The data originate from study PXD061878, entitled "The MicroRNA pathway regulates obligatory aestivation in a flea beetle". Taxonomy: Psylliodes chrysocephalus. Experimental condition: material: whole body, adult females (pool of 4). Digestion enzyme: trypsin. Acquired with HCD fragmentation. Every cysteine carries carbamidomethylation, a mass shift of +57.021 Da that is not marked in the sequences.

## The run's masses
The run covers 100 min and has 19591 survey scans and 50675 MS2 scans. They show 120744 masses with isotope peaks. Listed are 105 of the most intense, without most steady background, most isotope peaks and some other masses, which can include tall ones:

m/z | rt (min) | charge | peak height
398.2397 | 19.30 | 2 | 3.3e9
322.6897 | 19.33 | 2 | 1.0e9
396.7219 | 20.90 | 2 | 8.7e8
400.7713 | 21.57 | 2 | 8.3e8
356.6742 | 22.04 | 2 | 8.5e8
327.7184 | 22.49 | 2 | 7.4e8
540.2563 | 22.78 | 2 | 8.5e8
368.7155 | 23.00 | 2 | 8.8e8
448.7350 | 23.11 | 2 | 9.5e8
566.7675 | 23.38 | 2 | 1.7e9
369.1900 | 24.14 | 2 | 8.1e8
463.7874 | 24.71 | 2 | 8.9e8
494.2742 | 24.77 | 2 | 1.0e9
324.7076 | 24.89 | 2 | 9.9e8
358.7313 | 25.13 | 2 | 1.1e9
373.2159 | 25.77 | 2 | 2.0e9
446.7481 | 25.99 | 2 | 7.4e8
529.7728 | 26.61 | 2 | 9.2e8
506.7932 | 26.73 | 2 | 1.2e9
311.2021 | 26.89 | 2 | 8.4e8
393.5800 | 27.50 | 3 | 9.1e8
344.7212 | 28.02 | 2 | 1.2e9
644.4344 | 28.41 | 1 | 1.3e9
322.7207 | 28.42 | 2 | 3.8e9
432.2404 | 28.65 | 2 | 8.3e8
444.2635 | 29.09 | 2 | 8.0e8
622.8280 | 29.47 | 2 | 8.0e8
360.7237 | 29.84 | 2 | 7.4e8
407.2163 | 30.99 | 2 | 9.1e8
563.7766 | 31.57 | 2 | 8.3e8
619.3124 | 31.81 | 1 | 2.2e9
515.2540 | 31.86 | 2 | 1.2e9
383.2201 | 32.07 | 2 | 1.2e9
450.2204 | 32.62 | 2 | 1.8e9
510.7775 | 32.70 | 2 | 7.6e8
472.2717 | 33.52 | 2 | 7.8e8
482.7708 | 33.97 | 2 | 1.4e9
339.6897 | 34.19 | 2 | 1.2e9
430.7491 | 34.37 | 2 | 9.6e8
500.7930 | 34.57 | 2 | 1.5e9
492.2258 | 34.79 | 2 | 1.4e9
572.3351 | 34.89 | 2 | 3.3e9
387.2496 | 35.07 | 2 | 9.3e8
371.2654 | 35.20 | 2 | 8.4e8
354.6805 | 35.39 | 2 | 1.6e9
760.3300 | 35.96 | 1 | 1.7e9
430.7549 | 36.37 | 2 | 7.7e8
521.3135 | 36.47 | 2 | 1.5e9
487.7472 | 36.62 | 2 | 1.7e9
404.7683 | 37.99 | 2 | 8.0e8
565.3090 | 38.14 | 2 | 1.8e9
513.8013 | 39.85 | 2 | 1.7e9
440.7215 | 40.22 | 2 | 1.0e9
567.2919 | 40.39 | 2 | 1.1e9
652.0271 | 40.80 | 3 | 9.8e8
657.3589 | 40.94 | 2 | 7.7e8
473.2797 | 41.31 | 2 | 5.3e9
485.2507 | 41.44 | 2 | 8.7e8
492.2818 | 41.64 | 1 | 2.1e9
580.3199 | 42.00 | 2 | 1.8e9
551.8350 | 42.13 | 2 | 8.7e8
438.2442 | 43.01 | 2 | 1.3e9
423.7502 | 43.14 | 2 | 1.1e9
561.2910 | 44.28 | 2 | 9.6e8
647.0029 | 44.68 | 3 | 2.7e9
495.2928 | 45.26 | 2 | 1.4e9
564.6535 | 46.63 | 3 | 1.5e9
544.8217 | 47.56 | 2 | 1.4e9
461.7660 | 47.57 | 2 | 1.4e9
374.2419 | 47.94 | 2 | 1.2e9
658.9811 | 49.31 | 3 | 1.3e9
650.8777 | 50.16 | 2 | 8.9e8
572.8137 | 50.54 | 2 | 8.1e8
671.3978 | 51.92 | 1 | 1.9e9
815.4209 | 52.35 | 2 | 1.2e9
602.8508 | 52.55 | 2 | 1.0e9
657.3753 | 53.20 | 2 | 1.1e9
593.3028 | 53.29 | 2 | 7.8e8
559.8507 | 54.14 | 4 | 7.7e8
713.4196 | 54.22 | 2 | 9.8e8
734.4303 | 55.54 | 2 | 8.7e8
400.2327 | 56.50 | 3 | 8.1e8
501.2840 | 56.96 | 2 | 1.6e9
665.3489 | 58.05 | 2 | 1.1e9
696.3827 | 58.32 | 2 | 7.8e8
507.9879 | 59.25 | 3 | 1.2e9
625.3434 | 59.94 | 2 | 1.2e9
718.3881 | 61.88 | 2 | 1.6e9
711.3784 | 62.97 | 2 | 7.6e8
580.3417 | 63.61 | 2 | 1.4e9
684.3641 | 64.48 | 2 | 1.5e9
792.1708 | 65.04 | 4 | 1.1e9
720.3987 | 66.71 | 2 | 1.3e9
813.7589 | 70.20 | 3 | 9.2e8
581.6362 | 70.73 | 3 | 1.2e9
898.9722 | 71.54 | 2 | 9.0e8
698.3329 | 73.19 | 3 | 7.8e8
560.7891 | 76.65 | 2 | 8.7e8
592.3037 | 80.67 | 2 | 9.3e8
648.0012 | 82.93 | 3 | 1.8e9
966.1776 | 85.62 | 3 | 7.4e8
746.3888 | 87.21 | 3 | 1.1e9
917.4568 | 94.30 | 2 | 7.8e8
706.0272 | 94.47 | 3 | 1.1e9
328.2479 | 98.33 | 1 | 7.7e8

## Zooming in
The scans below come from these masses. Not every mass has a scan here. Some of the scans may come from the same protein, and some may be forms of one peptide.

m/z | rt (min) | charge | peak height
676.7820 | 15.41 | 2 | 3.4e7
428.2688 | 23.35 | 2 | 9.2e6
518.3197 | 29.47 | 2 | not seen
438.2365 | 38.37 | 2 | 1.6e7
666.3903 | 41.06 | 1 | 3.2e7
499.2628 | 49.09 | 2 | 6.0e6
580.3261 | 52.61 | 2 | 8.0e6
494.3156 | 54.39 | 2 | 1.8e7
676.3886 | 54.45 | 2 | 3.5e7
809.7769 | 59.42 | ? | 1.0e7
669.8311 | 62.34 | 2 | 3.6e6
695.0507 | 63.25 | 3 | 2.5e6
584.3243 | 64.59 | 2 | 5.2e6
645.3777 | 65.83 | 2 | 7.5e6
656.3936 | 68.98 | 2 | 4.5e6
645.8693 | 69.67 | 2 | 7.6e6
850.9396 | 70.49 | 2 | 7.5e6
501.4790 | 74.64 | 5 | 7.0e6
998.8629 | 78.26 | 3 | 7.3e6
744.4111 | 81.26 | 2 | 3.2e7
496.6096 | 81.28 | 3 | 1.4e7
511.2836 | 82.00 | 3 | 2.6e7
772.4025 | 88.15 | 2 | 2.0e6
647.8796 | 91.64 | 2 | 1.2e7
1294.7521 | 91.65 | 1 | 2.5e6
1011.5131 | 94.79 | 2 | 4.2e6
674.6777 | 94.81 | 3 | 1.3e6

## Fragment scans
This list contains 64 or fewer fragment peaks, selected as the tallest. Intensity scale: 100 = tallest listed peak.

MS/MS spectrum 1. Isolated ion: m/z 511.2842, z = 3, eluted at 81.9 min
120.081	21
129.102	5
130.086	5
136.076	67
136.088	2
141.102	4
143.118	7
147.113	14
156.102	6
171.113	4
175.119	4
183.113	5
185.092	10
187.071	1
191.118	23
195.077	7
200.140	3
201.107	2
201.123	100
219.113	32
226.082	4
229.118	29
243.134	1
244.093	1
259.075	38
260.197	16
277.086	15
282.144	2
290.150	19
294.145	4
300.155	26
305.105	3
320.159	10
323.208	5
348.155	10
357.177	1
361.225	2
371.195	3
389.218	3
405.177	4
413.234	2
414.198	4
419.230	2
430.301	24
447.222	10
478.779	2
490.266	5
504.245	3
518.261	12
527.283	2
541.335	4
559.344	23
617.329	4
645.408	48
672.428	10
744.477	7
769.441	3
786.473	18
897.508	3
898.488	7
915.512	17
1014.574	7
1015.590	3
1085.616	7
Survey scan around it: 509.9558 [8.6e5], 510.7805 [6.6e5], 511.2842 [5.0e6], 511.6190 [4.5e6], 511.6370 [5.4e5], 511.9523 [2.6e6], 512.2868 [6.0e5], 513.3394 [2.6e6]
Match: not identified

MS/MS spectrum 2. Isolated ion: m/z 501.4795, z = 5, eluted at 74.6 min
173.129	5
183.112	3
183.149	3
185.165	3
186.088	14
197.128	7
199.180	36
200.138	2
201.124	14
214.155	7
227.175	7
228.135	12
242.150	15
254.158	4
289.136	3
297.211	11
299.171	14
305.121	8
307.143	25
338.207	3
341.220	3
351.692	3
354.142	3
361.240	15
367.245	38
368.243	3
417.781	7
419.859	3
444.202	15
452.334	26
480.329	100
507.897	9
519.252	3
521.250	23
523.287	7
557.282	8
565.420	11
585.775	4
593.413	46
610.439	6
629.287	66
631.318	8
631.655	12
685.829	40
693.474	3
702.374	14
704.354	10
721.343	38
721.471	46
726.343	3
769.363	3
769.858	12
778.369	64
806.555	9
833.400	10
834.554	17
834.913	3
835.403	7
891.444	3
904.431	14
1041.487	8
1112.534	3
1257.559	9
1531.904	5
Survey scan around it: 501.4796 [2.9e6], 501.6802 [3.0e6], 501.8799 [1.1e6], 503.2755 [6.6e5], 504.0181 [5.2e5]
Match: RPLILQLINAISEHAEFLHCK via the M+1 peak
ID confidence: very high
Next best: none
Protein: Dynamin (PSYICH_LOCUS11145, A0A9P0D2L6)
Fragment annotation: 173.129 (internal IS-28), 183.112 (internal IS-18), 186.088 (internal NA), 199.180 (internal LI-28), 200.138 (internal IN-28), 201.124 (internal IS), 214.155 (internal LQ-28), 227.175 (internal LI), 228.135 (internal IN), 242.150 (internal LQ), 254.158 (b2), 297.211 (b5^2), 299.171 (internal INA), 307.143 (y2), 341.220 (internal LIN), 354.142 (internal SEH), 361.240 (b6^2), 367.245 (b3), 417.781 (b7^2), 419.859 (y10^3), 444.202 (y3), 452.334 (a4), 480.329 (b4), 519.252 (y13^3), 521.250 (y8^2), 557.282 (y4), 565.420 (a5), 585.775 (y9^2), 593.413 (b5), 629.287 (y10^2), 685.829 (y11^2), 693.474 (a6), 704.354 (y5), 721.343 (y12^2), 721.471 (b6), 769.363 (y13-18^2), 769.858 (y13-17^2), 778.369 (y13^2), 806.555 (a7), 833.400 (y6), 834.554 (b7), 834.913 (y14^2), 891.444 (y15^2), 904.431 (y7), 1041.487 (y8), 1257.559 (y10)

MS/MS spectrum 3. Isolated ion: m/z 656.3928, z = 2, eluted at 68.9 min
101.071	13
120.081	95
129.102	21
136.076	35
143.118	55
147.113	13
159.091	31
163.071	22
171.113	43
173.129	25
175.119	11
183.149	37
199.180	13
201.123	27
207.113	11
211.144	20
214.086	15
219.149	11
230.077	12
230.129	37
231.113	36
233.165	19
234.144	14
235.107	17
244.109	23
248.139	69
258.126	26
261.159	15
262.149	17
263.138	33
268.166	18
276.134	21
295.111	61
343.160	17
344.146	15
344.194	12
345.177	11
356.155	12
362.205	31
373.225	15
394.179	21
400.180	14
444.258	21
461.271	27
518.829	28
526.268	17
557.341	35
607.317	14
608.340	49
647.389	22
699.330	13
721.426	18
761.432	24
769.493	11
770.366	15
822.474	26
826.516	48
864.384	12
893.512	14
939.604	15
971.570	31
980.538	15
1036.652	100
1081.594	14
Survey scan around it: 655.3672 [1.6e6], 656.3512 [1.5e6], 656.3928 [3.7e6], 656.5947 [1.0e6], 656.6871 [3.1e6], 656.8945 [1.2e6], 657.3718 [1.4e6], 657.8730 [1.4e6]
Match: QFPLGLVLAPTR
ID confidence: very high
Next best: none
Protein: RNA helicase (PSYICH_LOCUS380, A0A9P0CH53)
Fragment annotation: 101.071 (a1), 120.081 (imm F), 175.119 (y1), 248.139 (a2), 258.126 (b2-18), 268.166 (internal PLG), 276.134 (b2), 444.258 (y4), 518.829 (y10^2), 526.268 (b5-17), 557.341 (y5), 647.389 (p-18^2), 769.493 (y7), 826.516 (y8), 939.604 (y9), 1036.652 (y10)

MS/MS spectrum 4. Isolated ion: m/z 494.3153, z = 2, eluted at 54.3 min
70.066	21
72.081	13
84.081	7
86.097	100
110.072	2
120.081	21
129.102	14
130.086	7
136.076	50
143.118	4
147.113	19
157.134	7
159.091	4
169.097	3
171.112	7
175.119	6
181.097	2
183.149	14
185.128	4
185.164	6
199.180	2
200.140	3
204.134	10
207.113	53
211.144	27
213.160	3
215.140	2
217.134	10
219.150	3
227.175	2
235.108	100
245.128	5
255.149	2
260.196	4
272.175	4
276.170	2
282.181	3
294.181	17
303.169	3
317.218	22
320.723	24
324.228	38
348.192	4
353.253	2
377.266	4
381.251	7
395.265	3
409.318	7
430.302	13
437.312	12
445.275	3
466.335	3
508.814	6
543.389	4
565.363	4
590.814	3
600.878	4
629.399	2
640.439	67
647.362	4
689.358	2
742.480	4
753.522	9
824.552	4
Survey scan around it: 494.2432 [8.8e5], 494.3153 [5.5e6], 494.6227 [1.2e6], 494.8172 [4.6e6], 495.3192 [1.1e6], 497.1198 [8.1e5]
Match: YAIPIIIGK
ID confidence: very high
Next best: none
Protein: RNA helicase (PSYICH_LOCUS380, A0A9P0CH53)
Fragment annotation: 70.066 (imm P), 84.081 (imm K-17), 86.097 (imm L/I), 129.102 (y1-18), 130.086 (y1-17), 136.076 (imm Y), 143.118 (internal IG-28), 147.113 (y1), 157.134 (internal AI-28), 171.112 (internal IG), 183.149 (internal IP-28), 185.128 (internal AI), 199.180 (internal II-28), 204.134 (y2), 207.113 (a2), 211.144 (internal IP), 227.175 (internal II), 235.108 (b2), 282.181 (internal AIP), 317.218 (y3), 320.723 (y6^2), 324.228 (internal IPI), 348.192 (b3), 377.266 (y7^2), 395.265 (internal AIPI), 430.302 (y4), 437.312 (internal IPII), 543.389 (y5), 640.439 (y6), 753.522 (y7), 824.552 (y8)

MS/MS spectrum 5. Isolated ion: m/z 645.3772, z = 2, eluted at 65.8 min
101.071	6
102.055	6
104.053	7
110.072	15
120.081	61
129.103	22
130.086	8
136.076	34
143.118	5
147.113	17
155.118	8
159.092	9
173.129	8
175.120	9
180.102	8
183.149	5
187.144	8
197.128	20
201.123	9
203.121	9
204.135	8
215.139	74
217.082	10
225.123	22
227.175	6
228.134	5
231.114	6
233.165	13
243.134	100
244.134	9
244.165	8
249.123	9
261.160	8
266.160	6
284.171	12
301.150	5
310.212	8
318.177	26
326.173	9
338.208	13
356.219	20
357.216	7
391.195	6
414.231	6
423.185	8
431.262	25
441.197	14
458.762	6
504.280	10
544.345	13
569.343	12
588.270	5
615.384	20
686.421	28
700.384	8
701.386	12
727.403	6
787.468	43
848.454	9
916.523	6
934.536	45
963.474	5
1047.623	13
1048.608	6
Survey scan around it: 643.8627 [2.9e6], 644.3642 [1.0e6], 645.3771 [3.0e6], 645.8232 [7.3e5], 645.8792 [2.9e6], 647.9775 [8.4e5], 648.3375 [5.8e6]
Match: ELIFTAAILNGK
ID confidence: very high
Next best: none
Protein: Methylglutaconyl-CoA hydratase (PSYICH_LOCUS5889, A0A9P0CMJ8)
Fragment annotation: 102.055 (a1), 120.081 (imm F), 129.103 (y1-18), 130.086 (y1-17), 147.113 (y1), 204.135 (y2), 215.139 (a2), 225.123 (b2-18), 227.175 (internal LI), 228.134 (internal LN), 231.114 (internal FT-18), 233.165 (internal IF-28), 243.134 (b2), 249.123 (internal FT), 261.160 (internal IF), 301.150 (y3-17), 318.177 (y3), 338.208 (b3-18), 356.219 (b3), 357.216 (internal TAAI), 431.262 (y4), 544.345 (y5), 615.384 (y6), 686.421 (y7), 787.468 (y8), 916.523 (y9-18), 934.536 (y9), 1047.623 (y10)

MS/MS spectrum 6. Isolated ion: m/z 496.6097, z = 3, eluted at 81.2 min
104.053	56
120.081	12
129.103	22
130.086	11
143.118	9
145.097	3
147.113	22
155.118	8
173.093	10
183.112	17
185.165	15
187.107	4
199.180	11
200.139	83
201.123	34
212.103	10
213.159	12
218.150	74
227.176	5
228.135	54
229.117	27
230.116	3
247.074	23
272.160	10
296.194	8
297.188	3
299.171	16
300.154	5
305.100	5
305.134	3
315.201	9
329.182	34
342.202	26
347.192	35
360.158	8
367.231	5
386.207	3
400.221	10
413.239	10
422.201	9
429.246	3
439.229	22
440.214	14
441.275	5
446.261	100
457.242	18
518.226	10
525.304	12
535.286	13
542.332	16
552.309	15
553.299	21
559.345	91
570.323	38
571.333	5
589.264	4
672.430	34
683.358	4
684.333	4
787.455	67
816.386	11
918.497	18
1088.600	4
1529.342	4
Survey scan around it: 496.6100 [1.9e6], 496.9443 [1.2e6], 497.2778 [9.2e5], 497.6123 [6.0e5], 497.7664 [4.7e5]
Match: NLATGLMDLLVEAK
ID confidence: very high
Next best: none
Protein: RNA helicase (PSYICH_LOCUS380, A0A9P0CH53)
Fragment annotation: 104.053 (imm M), 129.103 (y1-18), 130.086 (y1-17), 145.097 (internal AT-28), 147.113 (y1), 173.093 (internal AT), 185.165 (internal LV-28), 199.180 (internal LL-28), 200.139 (a2), 201.123 (y2-17), 213.159 (internal LV), 218.150 (y2), 227.176 (internal LL), 228.135 (b2), 229.117 (internal DL), 247.074 (internal MD), 272.160 (internal TGL), 299.171 (b3), 300.154 (internal VEA), 329.182 (y3-18), 342.202 (internal DLL), 347.192 (y3), 360.158 (internal LMD), 400.221 (b4), 413.239 (internal LVEA), 429.246 (a5), 439.229 (b5-18), 440.214 (b5-17), 446.261 (y4), 457.242 (b5), 542.332 (a6), 552.309 (b6-18), 553.299 (b6-17), 559.345 (y5), 570.323 (b6), 672.430 (y6), 683.358 (b7-18), 684.333 (b7-17), 787.455 (y7), 816.386 (b8), 918.497 (y8), 1088.600 (y10)

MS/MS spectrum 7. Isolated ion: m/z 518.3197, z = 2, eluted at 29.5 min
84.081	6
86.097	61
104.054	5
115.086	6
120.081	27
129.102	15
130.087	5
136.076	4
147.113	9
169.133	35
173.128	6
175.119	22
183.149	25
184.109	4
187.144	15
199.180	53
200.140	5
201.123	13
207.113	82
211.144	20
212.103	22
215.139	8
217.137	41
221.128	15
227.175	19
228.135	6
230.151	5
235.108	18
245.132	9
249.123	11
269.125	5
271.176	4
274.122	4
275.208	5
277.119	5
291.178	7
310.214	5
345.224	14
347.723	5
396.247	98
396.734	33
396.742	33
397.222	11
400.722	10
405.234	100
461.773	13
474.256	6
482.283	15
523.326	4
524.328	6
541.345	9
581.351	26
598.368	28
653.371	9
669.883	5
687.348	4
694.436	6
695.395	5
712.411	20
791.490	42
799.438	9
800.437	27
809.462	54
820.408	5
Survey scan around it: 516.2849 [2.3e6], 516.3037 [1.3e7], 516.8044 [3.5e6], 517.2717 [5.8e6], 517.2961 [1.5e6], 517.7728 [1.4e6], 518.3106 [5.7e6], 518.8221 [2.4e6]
Match: ILPNGPVAVR
ID confidence: very high
Next best: none
Protein: Methylglutaconyl-CoA hydratase (PSYICH_LOCUS5889, A0A9P0CMJ8)
Fragment annotation: 86.097 (imm L/I), 175.119 (y1), 199.180 (a2), 227.175 (b2), 269.125 (internal PNG), 271.176 (y5^2), 345.224 (y3), 405.234 (y8^2), 461.773 (y9^2), 541.345 (y5), 598.368 (y6), 712.411 (y7), 809.462 (y8)

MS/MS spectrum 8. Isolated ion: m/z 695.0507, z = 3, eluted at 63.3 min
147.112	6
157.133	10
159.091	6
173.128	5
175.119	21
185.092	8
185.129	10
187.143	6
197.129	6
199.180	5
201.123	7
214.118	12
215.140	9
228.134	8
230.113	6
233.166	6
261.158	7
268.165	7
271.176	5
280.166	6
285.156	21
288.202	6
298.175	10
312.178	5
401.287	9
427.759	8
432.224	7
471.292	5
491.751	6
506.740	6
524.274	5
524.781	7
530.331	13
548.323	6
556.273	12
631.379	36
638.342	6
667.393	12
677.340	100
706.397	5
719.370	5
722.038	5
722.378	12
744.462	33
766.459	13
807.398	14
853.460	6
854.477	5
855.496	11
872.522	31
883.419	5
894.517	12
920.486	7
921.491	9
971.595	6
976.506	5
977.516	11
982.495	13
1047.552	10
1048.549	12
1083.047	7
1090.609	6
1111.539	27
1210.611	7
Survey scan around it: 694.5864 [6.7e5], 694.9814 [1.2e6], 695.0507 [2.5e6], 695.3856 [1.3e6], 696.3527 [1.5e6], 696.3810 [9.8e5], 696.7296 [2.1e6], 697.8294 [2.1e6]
Match: VPTHIASFEEVQLTELIR via the M+1 peak
ID confidence: very high
Next best: none
Protein: RNA helicase (PSYICH_LOCUS380, A0A9P0CH53)
Fragment annotation: 175.119 (y1), 197.129 (b2), 271.176 (y2-17), 280.166 (b3-18), 288.202 (y2), 298.175 (b3), 401.287 (y3), 427.759 (y7-18^2), 491.751 (b9^2), 530.331 (y4), 548.323 (b5), 556.273 (b10^2), 631.379 (y5), 706.397 (b7), 744.462 (y6), 853.460 (b8), 855.496 (y7-17), 872.522 (y7), 971.595 (y8), 982.495 (b9), 1111.539 (b10), 1210.611 (b11)

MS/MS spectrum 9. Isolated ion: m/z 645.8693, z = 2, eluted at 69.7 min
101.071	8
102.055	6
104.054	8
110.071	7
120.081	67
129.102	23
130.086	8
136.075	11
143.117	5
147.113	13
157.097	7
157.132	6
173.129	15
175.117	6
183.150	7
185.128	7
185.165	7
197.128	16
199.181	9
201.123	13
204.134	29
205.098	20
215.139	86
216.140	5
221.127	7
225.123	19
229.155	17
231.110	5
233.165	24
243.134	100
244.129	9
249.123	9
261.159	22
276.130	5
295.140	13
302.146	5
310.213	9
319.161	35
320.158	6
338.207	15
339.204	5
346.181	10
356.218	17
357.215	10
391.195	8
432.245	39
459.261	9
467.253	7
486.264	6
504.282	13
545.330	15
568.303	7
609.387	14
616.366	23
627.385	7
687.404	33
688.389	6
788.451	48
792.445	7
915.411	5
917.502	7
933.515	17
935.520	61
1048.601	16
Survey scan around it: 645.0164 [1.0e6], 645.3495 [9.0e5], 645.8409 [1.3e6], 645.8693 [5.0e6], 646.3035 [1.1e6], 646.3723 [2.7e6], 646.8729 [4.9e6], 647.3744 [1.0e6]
Compared with scan 5, the neutral mass is about 0.98 Da heavier. Recurring here: scan 5's b2, b3, y1 and y2. Shifted by that mass: that scan's y3 to 319.161, y4 to 432.245, y5 to 545.330, y6 to 616.366, y7 to 687.404.
Match: ELIFTAAILN[+0.9840]GK
ID confidence: very high
Next best: none
Protein: Methylglutaconyl-CoA hydratase (PSYICH_LOCUS5889, A0A9P0CMJ8)
Fragment annotation: 102.055 (a1), 120.081 (imm F), 129.102 (y1-18), 130.086 (y1-17), 147.113 (y1), 157.132 (internal AI-28), 185.128 (internal AI), 204.134 (y2), 215.139 (a2), 216.140 (a2 13C), 221.127 (internal FT-28), 225.123 (b2-18), 233.165 (internal IF-28), 243.134 (b2), 244.129 (internal TAA), 249.123 (internal FT), 261.159 (internal IF), 319.161 (y3), 320.158 (internal FTA), 338.207 (b3-18), 356.218 (b3), 357.215 (internal TAAI), 391.195 (internal FTAA), 432.245 (y4), 459.261 (y9-18^2), 545.330 (y5), 616.366 (y6), 687.404 (y7), 788.451 (y8), 917.502 (y9-18), 935.520 (y9), 1048.601 (y10)

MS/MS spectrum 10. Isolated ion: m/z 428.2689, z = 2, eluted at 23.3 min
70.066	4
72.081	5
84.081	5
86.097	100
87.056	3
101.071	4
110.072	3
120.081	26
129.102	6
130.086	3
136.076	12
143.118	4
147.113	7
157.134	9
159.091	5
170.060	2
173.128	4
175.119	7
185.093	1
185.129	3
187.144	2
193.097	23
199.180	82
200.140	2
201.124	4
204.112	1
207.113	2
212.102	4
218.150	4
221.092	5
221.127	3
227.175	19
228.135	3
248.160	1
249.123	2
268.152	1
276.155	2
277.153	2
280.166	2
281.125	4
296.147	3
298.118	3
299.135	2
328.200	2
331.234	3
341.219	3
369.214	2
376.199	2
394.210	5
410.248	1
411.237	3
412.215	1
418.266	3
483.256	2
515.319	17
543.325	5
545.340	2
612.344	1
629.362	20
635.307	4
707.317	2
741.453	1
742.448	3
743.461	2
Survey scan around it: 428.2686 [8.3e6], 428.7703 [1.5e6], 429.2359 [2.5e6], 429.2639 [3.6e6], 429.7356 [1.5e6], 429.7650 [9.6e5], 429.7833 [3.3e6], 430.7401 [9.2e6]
Match: LINPSIAK
ID confidence: very high
Next best: none
Protein: Methylglutaconyl-CoA hydratase (PSYICH_LOCUS5889, A0A9P0CMJ8)
Fragment annotation: 70.066 (imm P), 84.081 (imm K-17), 86.097 (imm L/I), 87.056 (imm N), 129.102 (y1-18), 130.086 (y1-17), 147.113 (y1), 157.134 (internal IA-28), 185.093 (internal PS), 185.129 (internal IA), 199.180 (a2), 200.140 (y2-18), 201.124 (y2-17), 212.102 (internal NP), 218.150 (y2), 227.175 (b2), 228.135 (internal IN), 281.125 (internal NPS-18), 299.135 (internal NPS), 331.234 (y3), 341.219 (b3), 369.214 (internal PSIA), 418.266 (y4), 515.319 (y5), 629.362 (y6), 742.448 (y7)

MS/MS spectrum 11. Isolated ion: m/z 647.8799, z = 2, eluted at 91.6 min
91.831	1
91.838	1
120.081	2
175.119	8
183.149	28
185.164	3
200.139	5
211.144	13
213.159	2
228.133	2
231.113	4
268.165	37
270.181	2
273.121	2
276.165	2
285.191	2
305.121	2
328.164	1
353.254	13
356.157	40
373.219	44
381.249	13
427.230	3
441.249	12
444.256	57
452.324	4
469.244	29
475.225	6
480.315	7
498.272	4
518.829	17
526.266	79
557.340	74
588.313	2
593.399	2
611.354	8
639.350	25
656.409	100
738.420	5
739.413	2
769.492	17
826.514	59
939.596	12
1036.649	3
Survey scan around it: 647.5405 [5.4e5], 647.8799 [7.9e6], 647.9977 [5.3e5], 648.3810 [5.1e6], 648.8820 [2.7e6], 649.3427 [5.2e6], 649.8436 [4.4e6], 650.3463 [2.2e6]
Against scan 3, this peptide measures about 17.03 Da lighter. Recurring here: that scan's y1, y4, y5, y7, y8, y9, y10 and y10^2.
Match: [-17.0265]-QFPLGLVLAPTR
ID confidence: very high
Next best: none
Protein: RNA helicase (PSYICH_LOCUS380, A0A9P0CH53)
Fragment annotation: 120.081 (imm F), 175.119 (y1), 183.149 (internal PL-28), 185.164 (internal LV-28), 211.144 (internal PL), 213.159 (internal LV), 231.113 (a2), 268.165 (internal PLG), 270.181 (internal GLV), 276.165 (y2), 328.164 (a3), 356.157 (b3), 373.219 (y3), 381.249 (internal PLGL), 427.230 (y4-17), 441.249 (a4), 444.256 (y4), 469.244 (b4), 480.315 (internal PLGLV), 498.272 (a5), 518.829 (y10^2), 526.266 (b5), 557.340 (y5), 593.399 (internal PLGLVL), 611.354 (a6), 639.350 (b6), 656.409 (y6), 738.420 (b7), 769.492 (y7), 826.514 (y8), 939.596 (y9), 1036.649 (y10)

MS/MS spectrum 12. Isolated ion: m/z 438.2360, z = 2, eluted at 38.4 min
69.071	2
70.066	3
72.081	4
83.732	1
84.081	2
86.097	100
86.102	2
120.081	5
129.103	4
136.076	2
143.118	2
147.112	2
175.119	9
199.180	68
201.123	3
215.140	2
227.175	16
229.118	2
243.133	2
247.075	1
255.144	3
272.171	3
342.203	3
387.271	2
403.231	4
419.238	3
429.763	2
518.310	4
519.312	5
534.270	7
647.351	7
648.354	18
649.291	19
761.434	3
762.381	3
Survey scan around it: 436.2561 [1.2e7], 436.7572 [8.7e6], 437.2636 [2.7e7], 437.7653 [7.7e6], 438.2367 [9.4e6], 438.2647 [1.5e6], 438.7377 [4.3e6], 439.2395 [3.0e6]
Match: LLDMIDR
ID confidence: very high
Next best: none
Protein: RNA helicase (PSYICH_LOCUS380, A0A9P0CH53)
Fragment annotation: 86.097 (imm L/I), 175.119 (y1), 199.180 (a2), 201.123 (internal LD-28), 227.175 (b2), 229.118 (internal LD), 247.075 (internal DM), 342.203 (b3), 403.231 (y3), 534.270 (y4), 762.381 (y6)

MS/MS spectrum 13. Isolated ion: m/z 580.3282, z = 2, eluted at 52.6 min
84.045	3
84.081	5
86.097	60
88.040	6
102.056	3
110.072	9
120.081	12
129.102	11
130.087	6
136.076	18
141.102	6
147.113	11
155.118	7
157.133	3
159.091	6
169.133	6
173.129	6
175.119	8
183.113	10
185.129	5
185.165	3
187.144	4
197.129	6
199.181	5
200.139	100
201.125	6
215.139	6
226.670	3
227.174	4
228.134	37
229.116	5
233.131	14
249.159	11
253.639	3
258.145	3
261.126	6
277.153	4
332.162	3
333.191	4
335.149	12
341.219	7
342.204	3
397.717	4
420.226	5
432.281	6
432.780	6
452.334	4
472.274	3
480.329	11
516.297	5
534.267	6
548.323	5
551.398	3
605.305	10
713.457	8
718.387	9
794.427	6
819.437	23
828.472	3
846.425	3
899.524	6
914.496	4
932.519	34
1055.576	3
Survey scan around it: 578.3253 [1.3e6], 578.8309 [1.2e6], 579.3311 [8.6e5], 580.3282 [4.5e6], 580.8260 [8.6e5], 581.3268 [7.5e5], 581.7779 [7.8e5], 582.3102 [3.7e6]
Match: NILTLANSWK
ID confidence: very high
Next best: none
Protein: Hemocytin (PSYICH_LOCUS1148, A0A9P0CE68)
Fragment annotation: 84.081 (imm K-17), 86.097 (imm L/I), 129.102 (y1-18), 130.087 (y1-17), 147.113 (y1), 157.133 (internal LA-28), 159.091 (imm W), 185.129 (internal LA), 187.144 (internal LT-28), 197.129 (internal LT-18), 199.181 (internal IL-28), 200.139 (a2), 215.139 (internal LT), 227.174 (internal IL), 228.134 (b2), 333.191 (y2), 341.219 (b3), 420.226 (y3), 534.267 (y4), 605.305 (y5), 718.387 (y6), 819.437 (y7), 932.519 (y8)

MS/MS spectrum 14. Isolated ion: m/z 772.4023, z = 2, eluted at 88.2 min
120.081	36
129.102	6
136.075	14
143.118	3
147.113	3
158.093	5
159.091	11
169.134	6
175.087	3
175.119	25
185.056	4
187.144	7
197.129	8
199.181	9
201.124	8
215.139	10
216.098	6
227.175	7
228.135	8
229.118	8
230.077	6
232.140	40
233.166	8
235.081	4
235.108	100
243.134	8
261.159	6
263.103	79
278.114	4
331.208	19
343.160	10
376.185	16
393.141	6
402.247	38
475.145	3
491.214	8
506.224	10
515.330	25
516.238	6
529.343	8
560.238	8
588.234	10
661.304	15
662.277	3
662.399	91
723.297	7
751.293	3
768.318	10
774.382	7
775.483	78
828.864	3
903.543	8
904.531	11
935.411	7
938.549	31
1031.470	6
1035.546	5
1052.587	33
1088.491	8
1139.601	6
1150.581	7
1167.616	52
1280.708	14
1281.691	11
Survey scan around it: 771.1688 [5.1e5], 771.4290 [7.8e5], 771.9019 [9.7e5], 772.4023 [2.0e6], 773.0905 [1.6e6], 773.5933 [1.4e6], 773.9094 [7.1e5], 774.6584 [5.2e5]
Match: DFLDNYIFLAVGR via the M+1 peak
ID confidence: very high
Next best: none
Protein: RNA helicase (PSYICH_LOCUS380, A0A9P0CH53)
Fragment annotation: 120.081 (imm F), 136.075 (imm Y), 158.093 (y1-17), 175.119 (y1), 201.124 (internal LD-28), 228.135 (internal AVG), 229.118 (internal LD), 230.077 (internal DN), 232.140 (y2), 233.166 (internal FL-28), 235.108 (a2), 261.159 (internal FL), 263.103 (b2), 278.114 (internal NY), 331.208 (y3), 343.160 (internal LDN), 376.185 (b3), 393.141 (internal DNY), 402.247 (y4), 491.214 (b4), 506.224 (internal LDNY), 515.330 (y5), 588.234 (b5-17), 662.399 (y6), 751.293 (b6-17), 768.318 (b6), 775.483 (y7), 938.549 (y8), 1052.587 (y9), 1150.581 (y10-17), 1167.616 (y10), 1280.708 (y11)

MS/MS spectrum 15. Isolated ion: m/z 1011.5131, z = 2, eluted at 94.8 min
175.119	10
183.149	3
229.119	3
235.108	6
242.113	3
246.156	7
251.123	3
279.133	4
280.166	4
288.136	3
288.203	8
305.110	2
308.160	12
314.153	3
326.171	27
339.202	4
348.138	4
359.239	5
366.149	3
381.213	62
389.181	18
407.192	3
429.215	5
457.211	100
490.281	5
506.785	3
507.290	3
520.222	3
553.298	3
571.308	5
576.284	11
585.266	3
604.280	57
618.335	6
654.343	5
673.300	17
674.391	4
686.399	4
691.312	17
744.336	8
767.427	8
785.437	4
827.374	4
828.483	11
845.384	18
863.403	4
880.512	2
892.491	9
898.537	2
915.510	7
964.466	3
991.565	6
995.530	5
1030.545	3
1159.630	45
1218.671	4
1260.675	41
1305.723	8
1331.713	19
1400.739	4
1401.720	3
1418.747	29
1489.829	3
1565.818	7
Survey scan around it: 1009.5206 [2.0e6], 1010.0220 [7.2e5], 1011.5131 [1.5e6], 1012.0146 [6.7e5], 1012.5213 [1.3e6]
Match: [-17.0265]-QTLMFSATFPSPIQMLAR
ID confidence: very high
Next best: none
Protein: RNA helicase (PSYICH_LOCUS380, A0A9P0CH53)
Fragment annotation: 175.119 (y1), 235.108 (internal FS), 246.156 (y2), 308.160 (b3-18), 326.171 (b3), 339.202 (internal PIQ), 348.138 (internal MFS-18), 359.239 (y3), 366.149 (internal MFS), 407.192 (internal FSAT), 429.215 (a4), 457.211 (b4), 490.281 (y4), 506.785 (y9^2), 507.290 (y9^2 13C), 571.308 (y10-18^2), 576.284 (a5), 604.280 (b5), 618.335 (y5), 673.300 (b6-18), 691.312 (b6), 744.336 (b7-18), 828.483 (y7), 845.384 (b8-18), 863.403 (b8), 915.510 (y8), 995.530 (y9-17), 1159.630 (y10), 1260.675 (y11), 1331.713 (y12), 1400.739 (y13-18), 1401.720 (y13-17), 1418.747 (y13), 1565.818 (y14)

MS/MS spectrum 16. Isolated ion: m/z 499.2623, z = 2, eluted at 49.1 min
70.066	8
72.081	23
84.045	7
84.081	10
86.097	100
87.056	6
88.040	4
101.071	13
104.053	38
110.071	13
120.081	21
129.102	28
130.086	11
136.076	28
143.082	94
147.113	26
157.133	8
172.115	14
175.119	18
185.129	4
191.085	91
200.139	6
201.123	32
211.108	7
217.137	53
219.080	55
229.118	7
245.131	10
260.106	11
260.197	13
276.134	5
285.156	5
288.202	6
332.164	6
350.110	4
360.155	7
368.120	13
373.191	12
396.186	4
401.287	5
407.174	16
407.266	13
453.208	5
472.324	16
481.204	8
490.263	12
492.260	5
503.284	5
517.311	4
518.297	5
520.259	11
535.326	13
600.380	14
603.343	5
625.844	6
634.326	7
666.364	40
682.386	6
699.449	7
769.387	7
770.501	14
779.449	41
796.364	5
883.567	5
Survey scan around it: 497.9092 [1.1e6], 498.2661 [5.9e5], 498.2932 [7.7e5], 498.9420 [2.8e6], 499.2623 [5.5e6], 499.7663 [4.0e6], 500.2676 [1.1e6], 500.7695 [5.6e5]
Match: SMIMQFIK
ID confidence: very high
Next best: none
Protein: Dynamin (PSYICH_LOCUS11145, A0A9P0D2L6)
Fragment annotation: 84.045 (imm Q-17), 84.081 (imm K-17), 86.097 (imm L/I), 101.071 (imm Q), 104.053 (imm M), 120.081 (imm F), 129.102 (y1-18), 130.086 (y1-17), 147.113 (y1), 191.085 (a2), 217.137 (internal MI-28), 219.080 (b2), 245.131 (internal MI), 260.106 (internal MQ), 260.197 (y2), 276.134 (internal QF), 332.164 (b3), 373.191 (internal IMQ), 407.174 (internal MQF), 407.266 (y3), 490.263 (p-18^2), 517.311 (y4-18), 518.297 (y4-17), 520.259 (internal IMQF), 535.326 (y4), 666.364 (y5), 779.449 (y6)

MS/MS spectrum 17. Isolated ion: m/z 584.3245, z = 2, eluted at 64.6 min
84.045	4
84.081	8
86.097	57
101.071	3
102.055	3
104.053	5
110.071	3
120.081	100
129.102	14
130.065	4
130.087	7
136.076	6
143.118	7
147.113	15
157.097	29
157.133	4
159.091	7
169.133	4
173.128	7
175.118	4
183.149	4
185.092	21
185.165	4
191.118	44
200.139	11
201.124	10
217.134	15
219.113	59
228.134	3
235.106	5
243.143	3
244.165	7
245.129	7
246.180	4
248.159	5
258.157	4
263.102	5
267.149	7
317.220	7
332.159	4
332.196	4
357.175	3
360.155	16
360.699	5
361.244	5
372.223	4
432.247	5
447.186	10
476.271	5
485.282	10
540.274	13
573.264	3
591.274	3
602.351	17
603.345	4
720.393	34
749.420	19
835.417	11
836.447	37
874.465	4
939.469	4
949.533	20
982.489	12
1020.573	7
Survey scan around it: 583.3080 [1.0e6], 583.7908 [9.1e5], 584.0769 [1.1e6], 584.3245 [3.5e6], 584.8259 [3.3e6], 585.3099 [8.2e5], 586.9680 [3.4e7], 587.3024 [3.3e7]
Match: FALSFGLDAVK
ID confidence: very high
Next best: none
Protein: SCD domain-containing protein (PSYICH_LOCUS13758, A0A9P0D3P6)
Fragment annotation: 84.081 (imm K-17), 86.097 (imm L/I), 120.081 (imm F), 129.102 (y1-18), 130.087 (y1-17), 147.113 (y1), 173.128 (internal LS-28), 191.118 (a2), 201.124 (internal LS), 219.113 (b2), 235.106 (internal SF), 246.180 (y2), 317.220 (y3), 332.196 (b3), 357.175 (internal GLDA), 432.247 (y4), 602.351 (y6), 749.420 (y7), 836.447 (y8), 949.533 (y9), 1020.573 (y10)

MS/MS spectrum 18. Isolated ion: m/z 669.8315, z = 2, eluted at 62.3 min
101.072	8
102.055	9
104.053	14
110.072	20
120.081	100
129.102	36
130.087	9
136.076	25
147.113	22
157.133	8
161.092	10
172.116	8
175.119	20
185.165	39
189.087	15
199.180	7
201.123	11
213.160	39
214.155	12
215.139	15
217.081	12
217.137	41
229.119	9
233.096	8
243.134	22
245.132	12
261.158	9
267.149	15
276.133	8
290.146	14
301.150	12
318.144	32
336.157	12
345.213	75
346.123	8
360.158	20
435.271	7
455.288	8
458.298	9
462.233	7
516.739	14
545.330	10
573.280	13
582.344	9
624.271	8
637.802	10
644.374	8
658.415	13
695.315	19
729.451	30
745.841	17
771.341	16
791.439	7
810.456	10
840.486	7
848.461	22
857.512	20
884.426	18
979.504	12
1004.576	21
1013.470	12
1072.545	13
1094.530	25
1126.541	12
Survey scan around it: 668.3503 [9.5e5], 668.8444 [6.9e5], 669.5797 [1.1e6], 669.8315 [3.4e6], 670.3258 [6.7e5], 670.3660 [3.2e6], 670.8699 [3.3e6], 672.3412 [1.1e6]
Match: MLDMGFEVQIR
ID confidence: very high
Next best: none
Protein: RNA helicase (PSYICH_LOCUS380, A0A9P0CH53)
Fragment annotation: 101.072 (imm Q), 102.055 (imm E), 104.053 (imm M), 120.081 (imm F), 175.119 (y1), 217.137 (a2), 245.132 (b2), 360.158 (b3), 644.374 (y5), 791.439 (y6), 848.461 (y7), 979.504 (y8), 1094.530 (y9)
Likely also present: TSFFQALSIPTK (2+, m/z 670.37): 147.113 (y1), 189.087 (b2), 336.157 (b3), 345.213 (y3), 458.298 (y4), 545.330 (y5), 658.415 (y6), 729.451 (y7), 857.512 (y8), 1004.576 (y9)

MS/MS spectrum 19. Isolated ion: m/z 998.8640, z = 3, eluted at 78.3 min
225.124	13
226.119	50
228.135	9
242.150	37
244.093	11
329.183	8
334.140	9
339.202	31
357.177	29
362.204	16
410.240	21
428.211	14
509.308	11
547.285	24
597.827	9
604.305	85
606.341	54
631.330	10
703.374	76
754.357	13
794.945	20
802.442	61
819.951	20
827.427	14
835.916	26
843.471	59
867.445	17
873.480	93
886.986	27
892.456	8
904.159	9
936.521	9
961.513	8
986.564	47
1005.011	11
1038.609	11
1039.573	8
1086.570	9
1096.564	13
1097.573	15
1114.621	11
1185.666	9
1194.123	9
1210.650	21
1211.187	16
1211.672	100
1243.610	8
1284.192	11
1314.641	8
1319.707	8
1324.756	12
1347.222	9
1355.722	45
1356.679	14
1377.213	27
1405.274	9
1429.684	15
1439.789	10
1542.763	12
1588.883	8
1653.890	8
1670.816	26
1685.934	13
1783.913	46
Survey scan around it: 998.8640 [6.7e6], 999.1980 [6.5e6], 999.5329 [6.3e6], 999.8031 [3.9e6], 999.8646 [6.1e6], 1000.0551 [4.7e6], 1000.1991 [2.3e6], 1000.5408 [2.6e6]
Match: LQDAFTQLGVHMTLDLPQIAVVGGQSAGK
ID confidence: very high
Next best: none
Protein: Dynamin (PSYICH_LOCUS11145, A0A9P0D2L6)
Fragment annotation: 225.124 (b2-17), 226.119 (internal PQ), 242.150 (b2), 244.093 (internal QD), 329.183 (a3), 334.140 (internal DAF), 339.202 (internal LPQ), 357.177 (b3), 362.204 (y4), 410.240 (internal PQIA), 428.211 (b4), 509.308 (internal PQIAV), 547.285 (y6), 597.827 (y13-17^2), 604.305 (y7), 606.341 (y13^2), 703.374 (y8), 802.442 (y9), 835.916 (b15^2), 873.480 (y10), 892.456 (b16^2), 961.513 (y19^2), 986.564 (y11), 1005.011 (b18^2), 1114.621 (y12), 1210.650 (y24^2), 1211.672 (y13), 1284.192 (y25^2), 1319.707 (y26^2), 1324.756 (y14), 1377.213 (y27^2), 1439.789 (y15), 1670.816 (b15), 1783.913 (b16)

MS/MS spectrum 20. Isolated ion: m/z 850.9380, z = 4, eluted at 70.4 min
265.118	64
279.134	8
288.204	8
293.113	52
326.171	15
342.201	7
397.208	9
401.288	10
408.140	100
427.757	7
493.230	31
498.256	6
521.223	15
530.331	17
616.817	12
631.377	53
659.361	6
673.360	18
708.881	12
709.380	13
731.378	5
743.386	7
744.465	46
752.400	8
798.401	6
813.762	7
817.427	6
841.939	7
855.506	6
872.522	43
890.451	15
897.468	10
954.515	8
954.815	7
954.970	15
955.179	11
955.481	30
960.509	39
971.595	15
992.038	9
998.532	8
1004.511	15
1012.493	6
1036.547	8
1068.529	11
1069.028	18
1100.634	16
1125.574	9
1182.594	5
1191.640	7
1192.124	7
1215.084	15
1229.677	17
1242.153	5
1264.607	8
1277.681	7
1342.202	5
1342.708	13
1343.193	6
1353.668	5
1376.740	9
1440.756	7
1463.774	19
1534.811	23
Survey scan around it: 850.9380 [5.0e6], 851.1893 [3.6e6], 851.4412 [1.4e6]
Match: YEDIPVEATGDKVPTHIASFEEVQLTELIR via the M+1 peak
ID confidence: very high
Next best: none
Protein: RNA helicase (PSYICH_LOCUS380, A0A9P0CH53)
Fragment annotation: 265.118 (a2), 288.204 (y2), 293.113 (b2), 326.171 (internal DIP), 397.208 (internal PVEA), 401.288 (y3), 408.140 (b3), 427.757 (y7-18^2), 493.230 (a4), 498.256 (internal PVEAT), 521.223 (b4), 530.331 (y4), 631.377 (y5), 744.465 (y6), 872.522 (y7), 960.509 (y26^3), 971.595 (y8), 992.038 (y17^2), 1036.547 (y28^3), 1100.634 (y9), 1191.640 (y21^2), 1215.084 (b22^2), 1229.677 (y10), 1242.153 (y22^2), 1264.607 (b23^2), 1277.681 (y23^2), 1342.202 (y24^2), 1342.708 (y24^2 13C), 1376.740 (y11), 1463.774 (y12), 1534.811 (y13)

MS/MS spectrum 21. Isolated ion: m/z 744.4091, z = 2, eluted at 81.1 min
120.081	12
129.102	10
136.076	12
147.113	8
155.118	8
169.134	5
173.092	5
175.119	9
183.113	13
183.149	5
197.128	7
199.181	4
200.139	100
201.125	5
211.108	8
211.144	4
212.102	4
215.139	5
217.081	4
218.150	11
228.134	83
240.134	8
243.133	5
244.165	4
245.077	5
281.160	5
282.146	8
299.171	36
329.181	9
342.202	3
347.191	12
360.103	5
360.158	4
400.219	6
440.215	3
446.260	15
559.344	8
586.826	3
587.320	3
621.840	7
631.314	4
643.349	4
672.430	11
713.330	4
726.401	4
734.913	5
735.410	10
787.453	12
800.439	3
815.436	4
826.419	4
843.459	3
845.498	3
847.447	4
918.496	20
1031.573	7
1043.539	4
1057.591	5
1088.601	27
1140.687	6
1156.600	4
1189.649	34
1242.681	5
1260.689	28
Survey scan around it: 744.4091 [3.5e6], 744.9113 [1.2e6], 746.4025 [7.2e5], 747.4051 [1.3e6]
The same neutral mass as scan 6, at another charge and at about the same time. Shared peaks include that scan's y2, y3, y4, y5, y6, y7, y8 and y10.
Match: NLATGLMDLLVEAK
ID confidence: very high
Next best: none
Protein: RNA helicase (PSYICH_LOCUS380, A0A9P0CH53)
Fragment annotation: 129.102 (y1-18), 147.113 (y1), 173.092 (internal AT), 200.139 (a2), 201.125 (y2-17), 211.108 (b2-17), 218.150 (y2), 228.134 (b2), 281.160 (b3-18), 282.146 (b3-17), 299.171 (b3), 329.181 (y3-18), 342.202 (internal DLL), 347.191 (y3), 360.158 (internal LMD), 400.219 (b4), 440.215 (b5-17), 446.260 (y4), 559.344 (y5), 621.840 (y12-18^2), 672.430 (y6), 735.410 (p-18^2), 787.453 (y7), 918.496 (y8), 1031.573 (y9), 1088.601 (y10), 1189.649 (y11), 1242.681 (y12-18), 1260.689 (y12)

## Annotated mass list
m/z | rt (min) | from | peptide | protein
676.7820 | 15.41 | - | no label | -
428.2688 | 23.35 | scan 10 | LINPSIAK | Methylglutaconyl-CoA hydratase (A0A9P0CMJ8)
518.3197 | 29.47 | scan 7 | ILPNGPVAVR | Methylglutaconyl-CoA hydratase (A0A9P0CMJ8)
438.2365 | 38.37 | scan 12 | LLDMIDR | RNA helicase (A0A9P0CH53)
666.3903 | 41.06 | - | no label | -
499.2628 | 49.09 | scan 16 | SMIMQFIK | Dynamin (A0A9P0D2L6)
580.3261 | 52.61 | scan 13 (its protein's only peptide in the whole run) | NILTLANSWK | Hemocytin (A0A9P0CE68) (rests on one peptide)
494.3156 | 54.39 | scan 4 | YAIPIIIGK | RNA helicase (A0A9P0CH53)
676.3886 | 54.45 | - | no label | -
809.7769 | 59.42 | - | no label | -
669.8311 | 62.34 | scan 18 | MLDMGFEVQIR | RNA helicase (A0A9P0CH53)
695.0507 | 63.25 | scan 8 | VPTHIASFEEVQLTELIR via the M+1 peak | RNA helicase (A0A9P0CH53)
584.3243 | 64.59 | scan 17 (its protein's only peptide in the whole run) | FALSFGLDAVK | SCD domain-containing protein (A0A9P0D3P6) (rests on one peptide)
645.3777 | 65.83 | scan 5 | ELIFTAAILNGK | Methylglutaconyl-CoA hydratase (A0A9P0CMJ8)
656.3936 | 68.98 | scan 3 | QFPLGLVLAPTR | RNA helicase (A0A9P0CH53)
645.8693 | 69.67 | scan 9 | ELIFTAAILN[+0.9840]GK | Methylglutaconyl-CoA hydratase (A0A9P0CMJ8)
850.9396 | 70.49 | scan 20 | YEDIPVEATGDKVPTHIASFEEVQLTELIR via the M+1 peak | RNA helicase (A0A9P0CH53)
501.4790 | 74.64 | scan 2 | RPLILQLINAISEHAEFLHCK via the M+1 peak | Dynamin (A0A9P0D2L6)
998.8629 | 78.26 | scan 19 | LQDAFTQLGVHMTLDLPQIAVVGGQSAGK | Dynamin (A0A9P0D2L6)
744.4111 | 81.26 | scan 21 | NLATGLMDLLVEAK | RNA helicase (A0A9P0CH53)
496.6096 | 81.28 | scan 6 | NLATGLMDLLVEAK | RNA helicase (A0A9P0CH53)
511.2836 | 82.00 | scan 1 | no label | -
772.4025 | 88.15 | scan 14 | DFLDNYIFLAVGR via the M+1 peak | RNA helicase (A0A9P0CH53)
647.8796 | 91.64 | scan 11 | [-17.0265]-QFPLGLVLAPTR | RNA helicase (A0A9P0CH53)
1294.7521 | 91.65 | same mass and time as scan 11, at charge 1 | [-17.0265]-QFPLGLVLAPTR | RNA helicase (A0A9P0CH53)
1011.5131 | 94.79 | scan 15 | [-17.0265]-QTLMFSATFPSPIQMLAR | RNA helicase (A0A9P0CH53)
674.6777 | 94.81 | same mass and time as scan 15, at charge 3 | [-17.0265]-QTLMFSATFPSPIQMLAR | RNA helicase (A0A9P0CH53)

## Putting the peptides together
- Scans 2, 16 and 19: 3 peptides of Dynamin (PSYICH_LOCUS11145, A0A9P0D2L6). These scans cover residues 17-45, 68-88 and 159-166 of its 899 residues.
- Scans 3, 4, 6, 8, 11, 12, 14, 15, 18, 20 and 21: 9 peptides of RNA helicase (PSYICH_LOCUS380, A0A9P0CH53). These scans cover residues 228-257, 274-282, 324-335, 386-392, 411-421, 436-466 and 615-628 of its 735 residues.
- Scans 5, 7, 9 and 10: 3 peptides of Methylglutaconyl-CoA hydratase (PSYICH_LOCUS5889, A0A9P0CMJ8). These scans cover residues 174-193 and 225-234 of its 286 residues.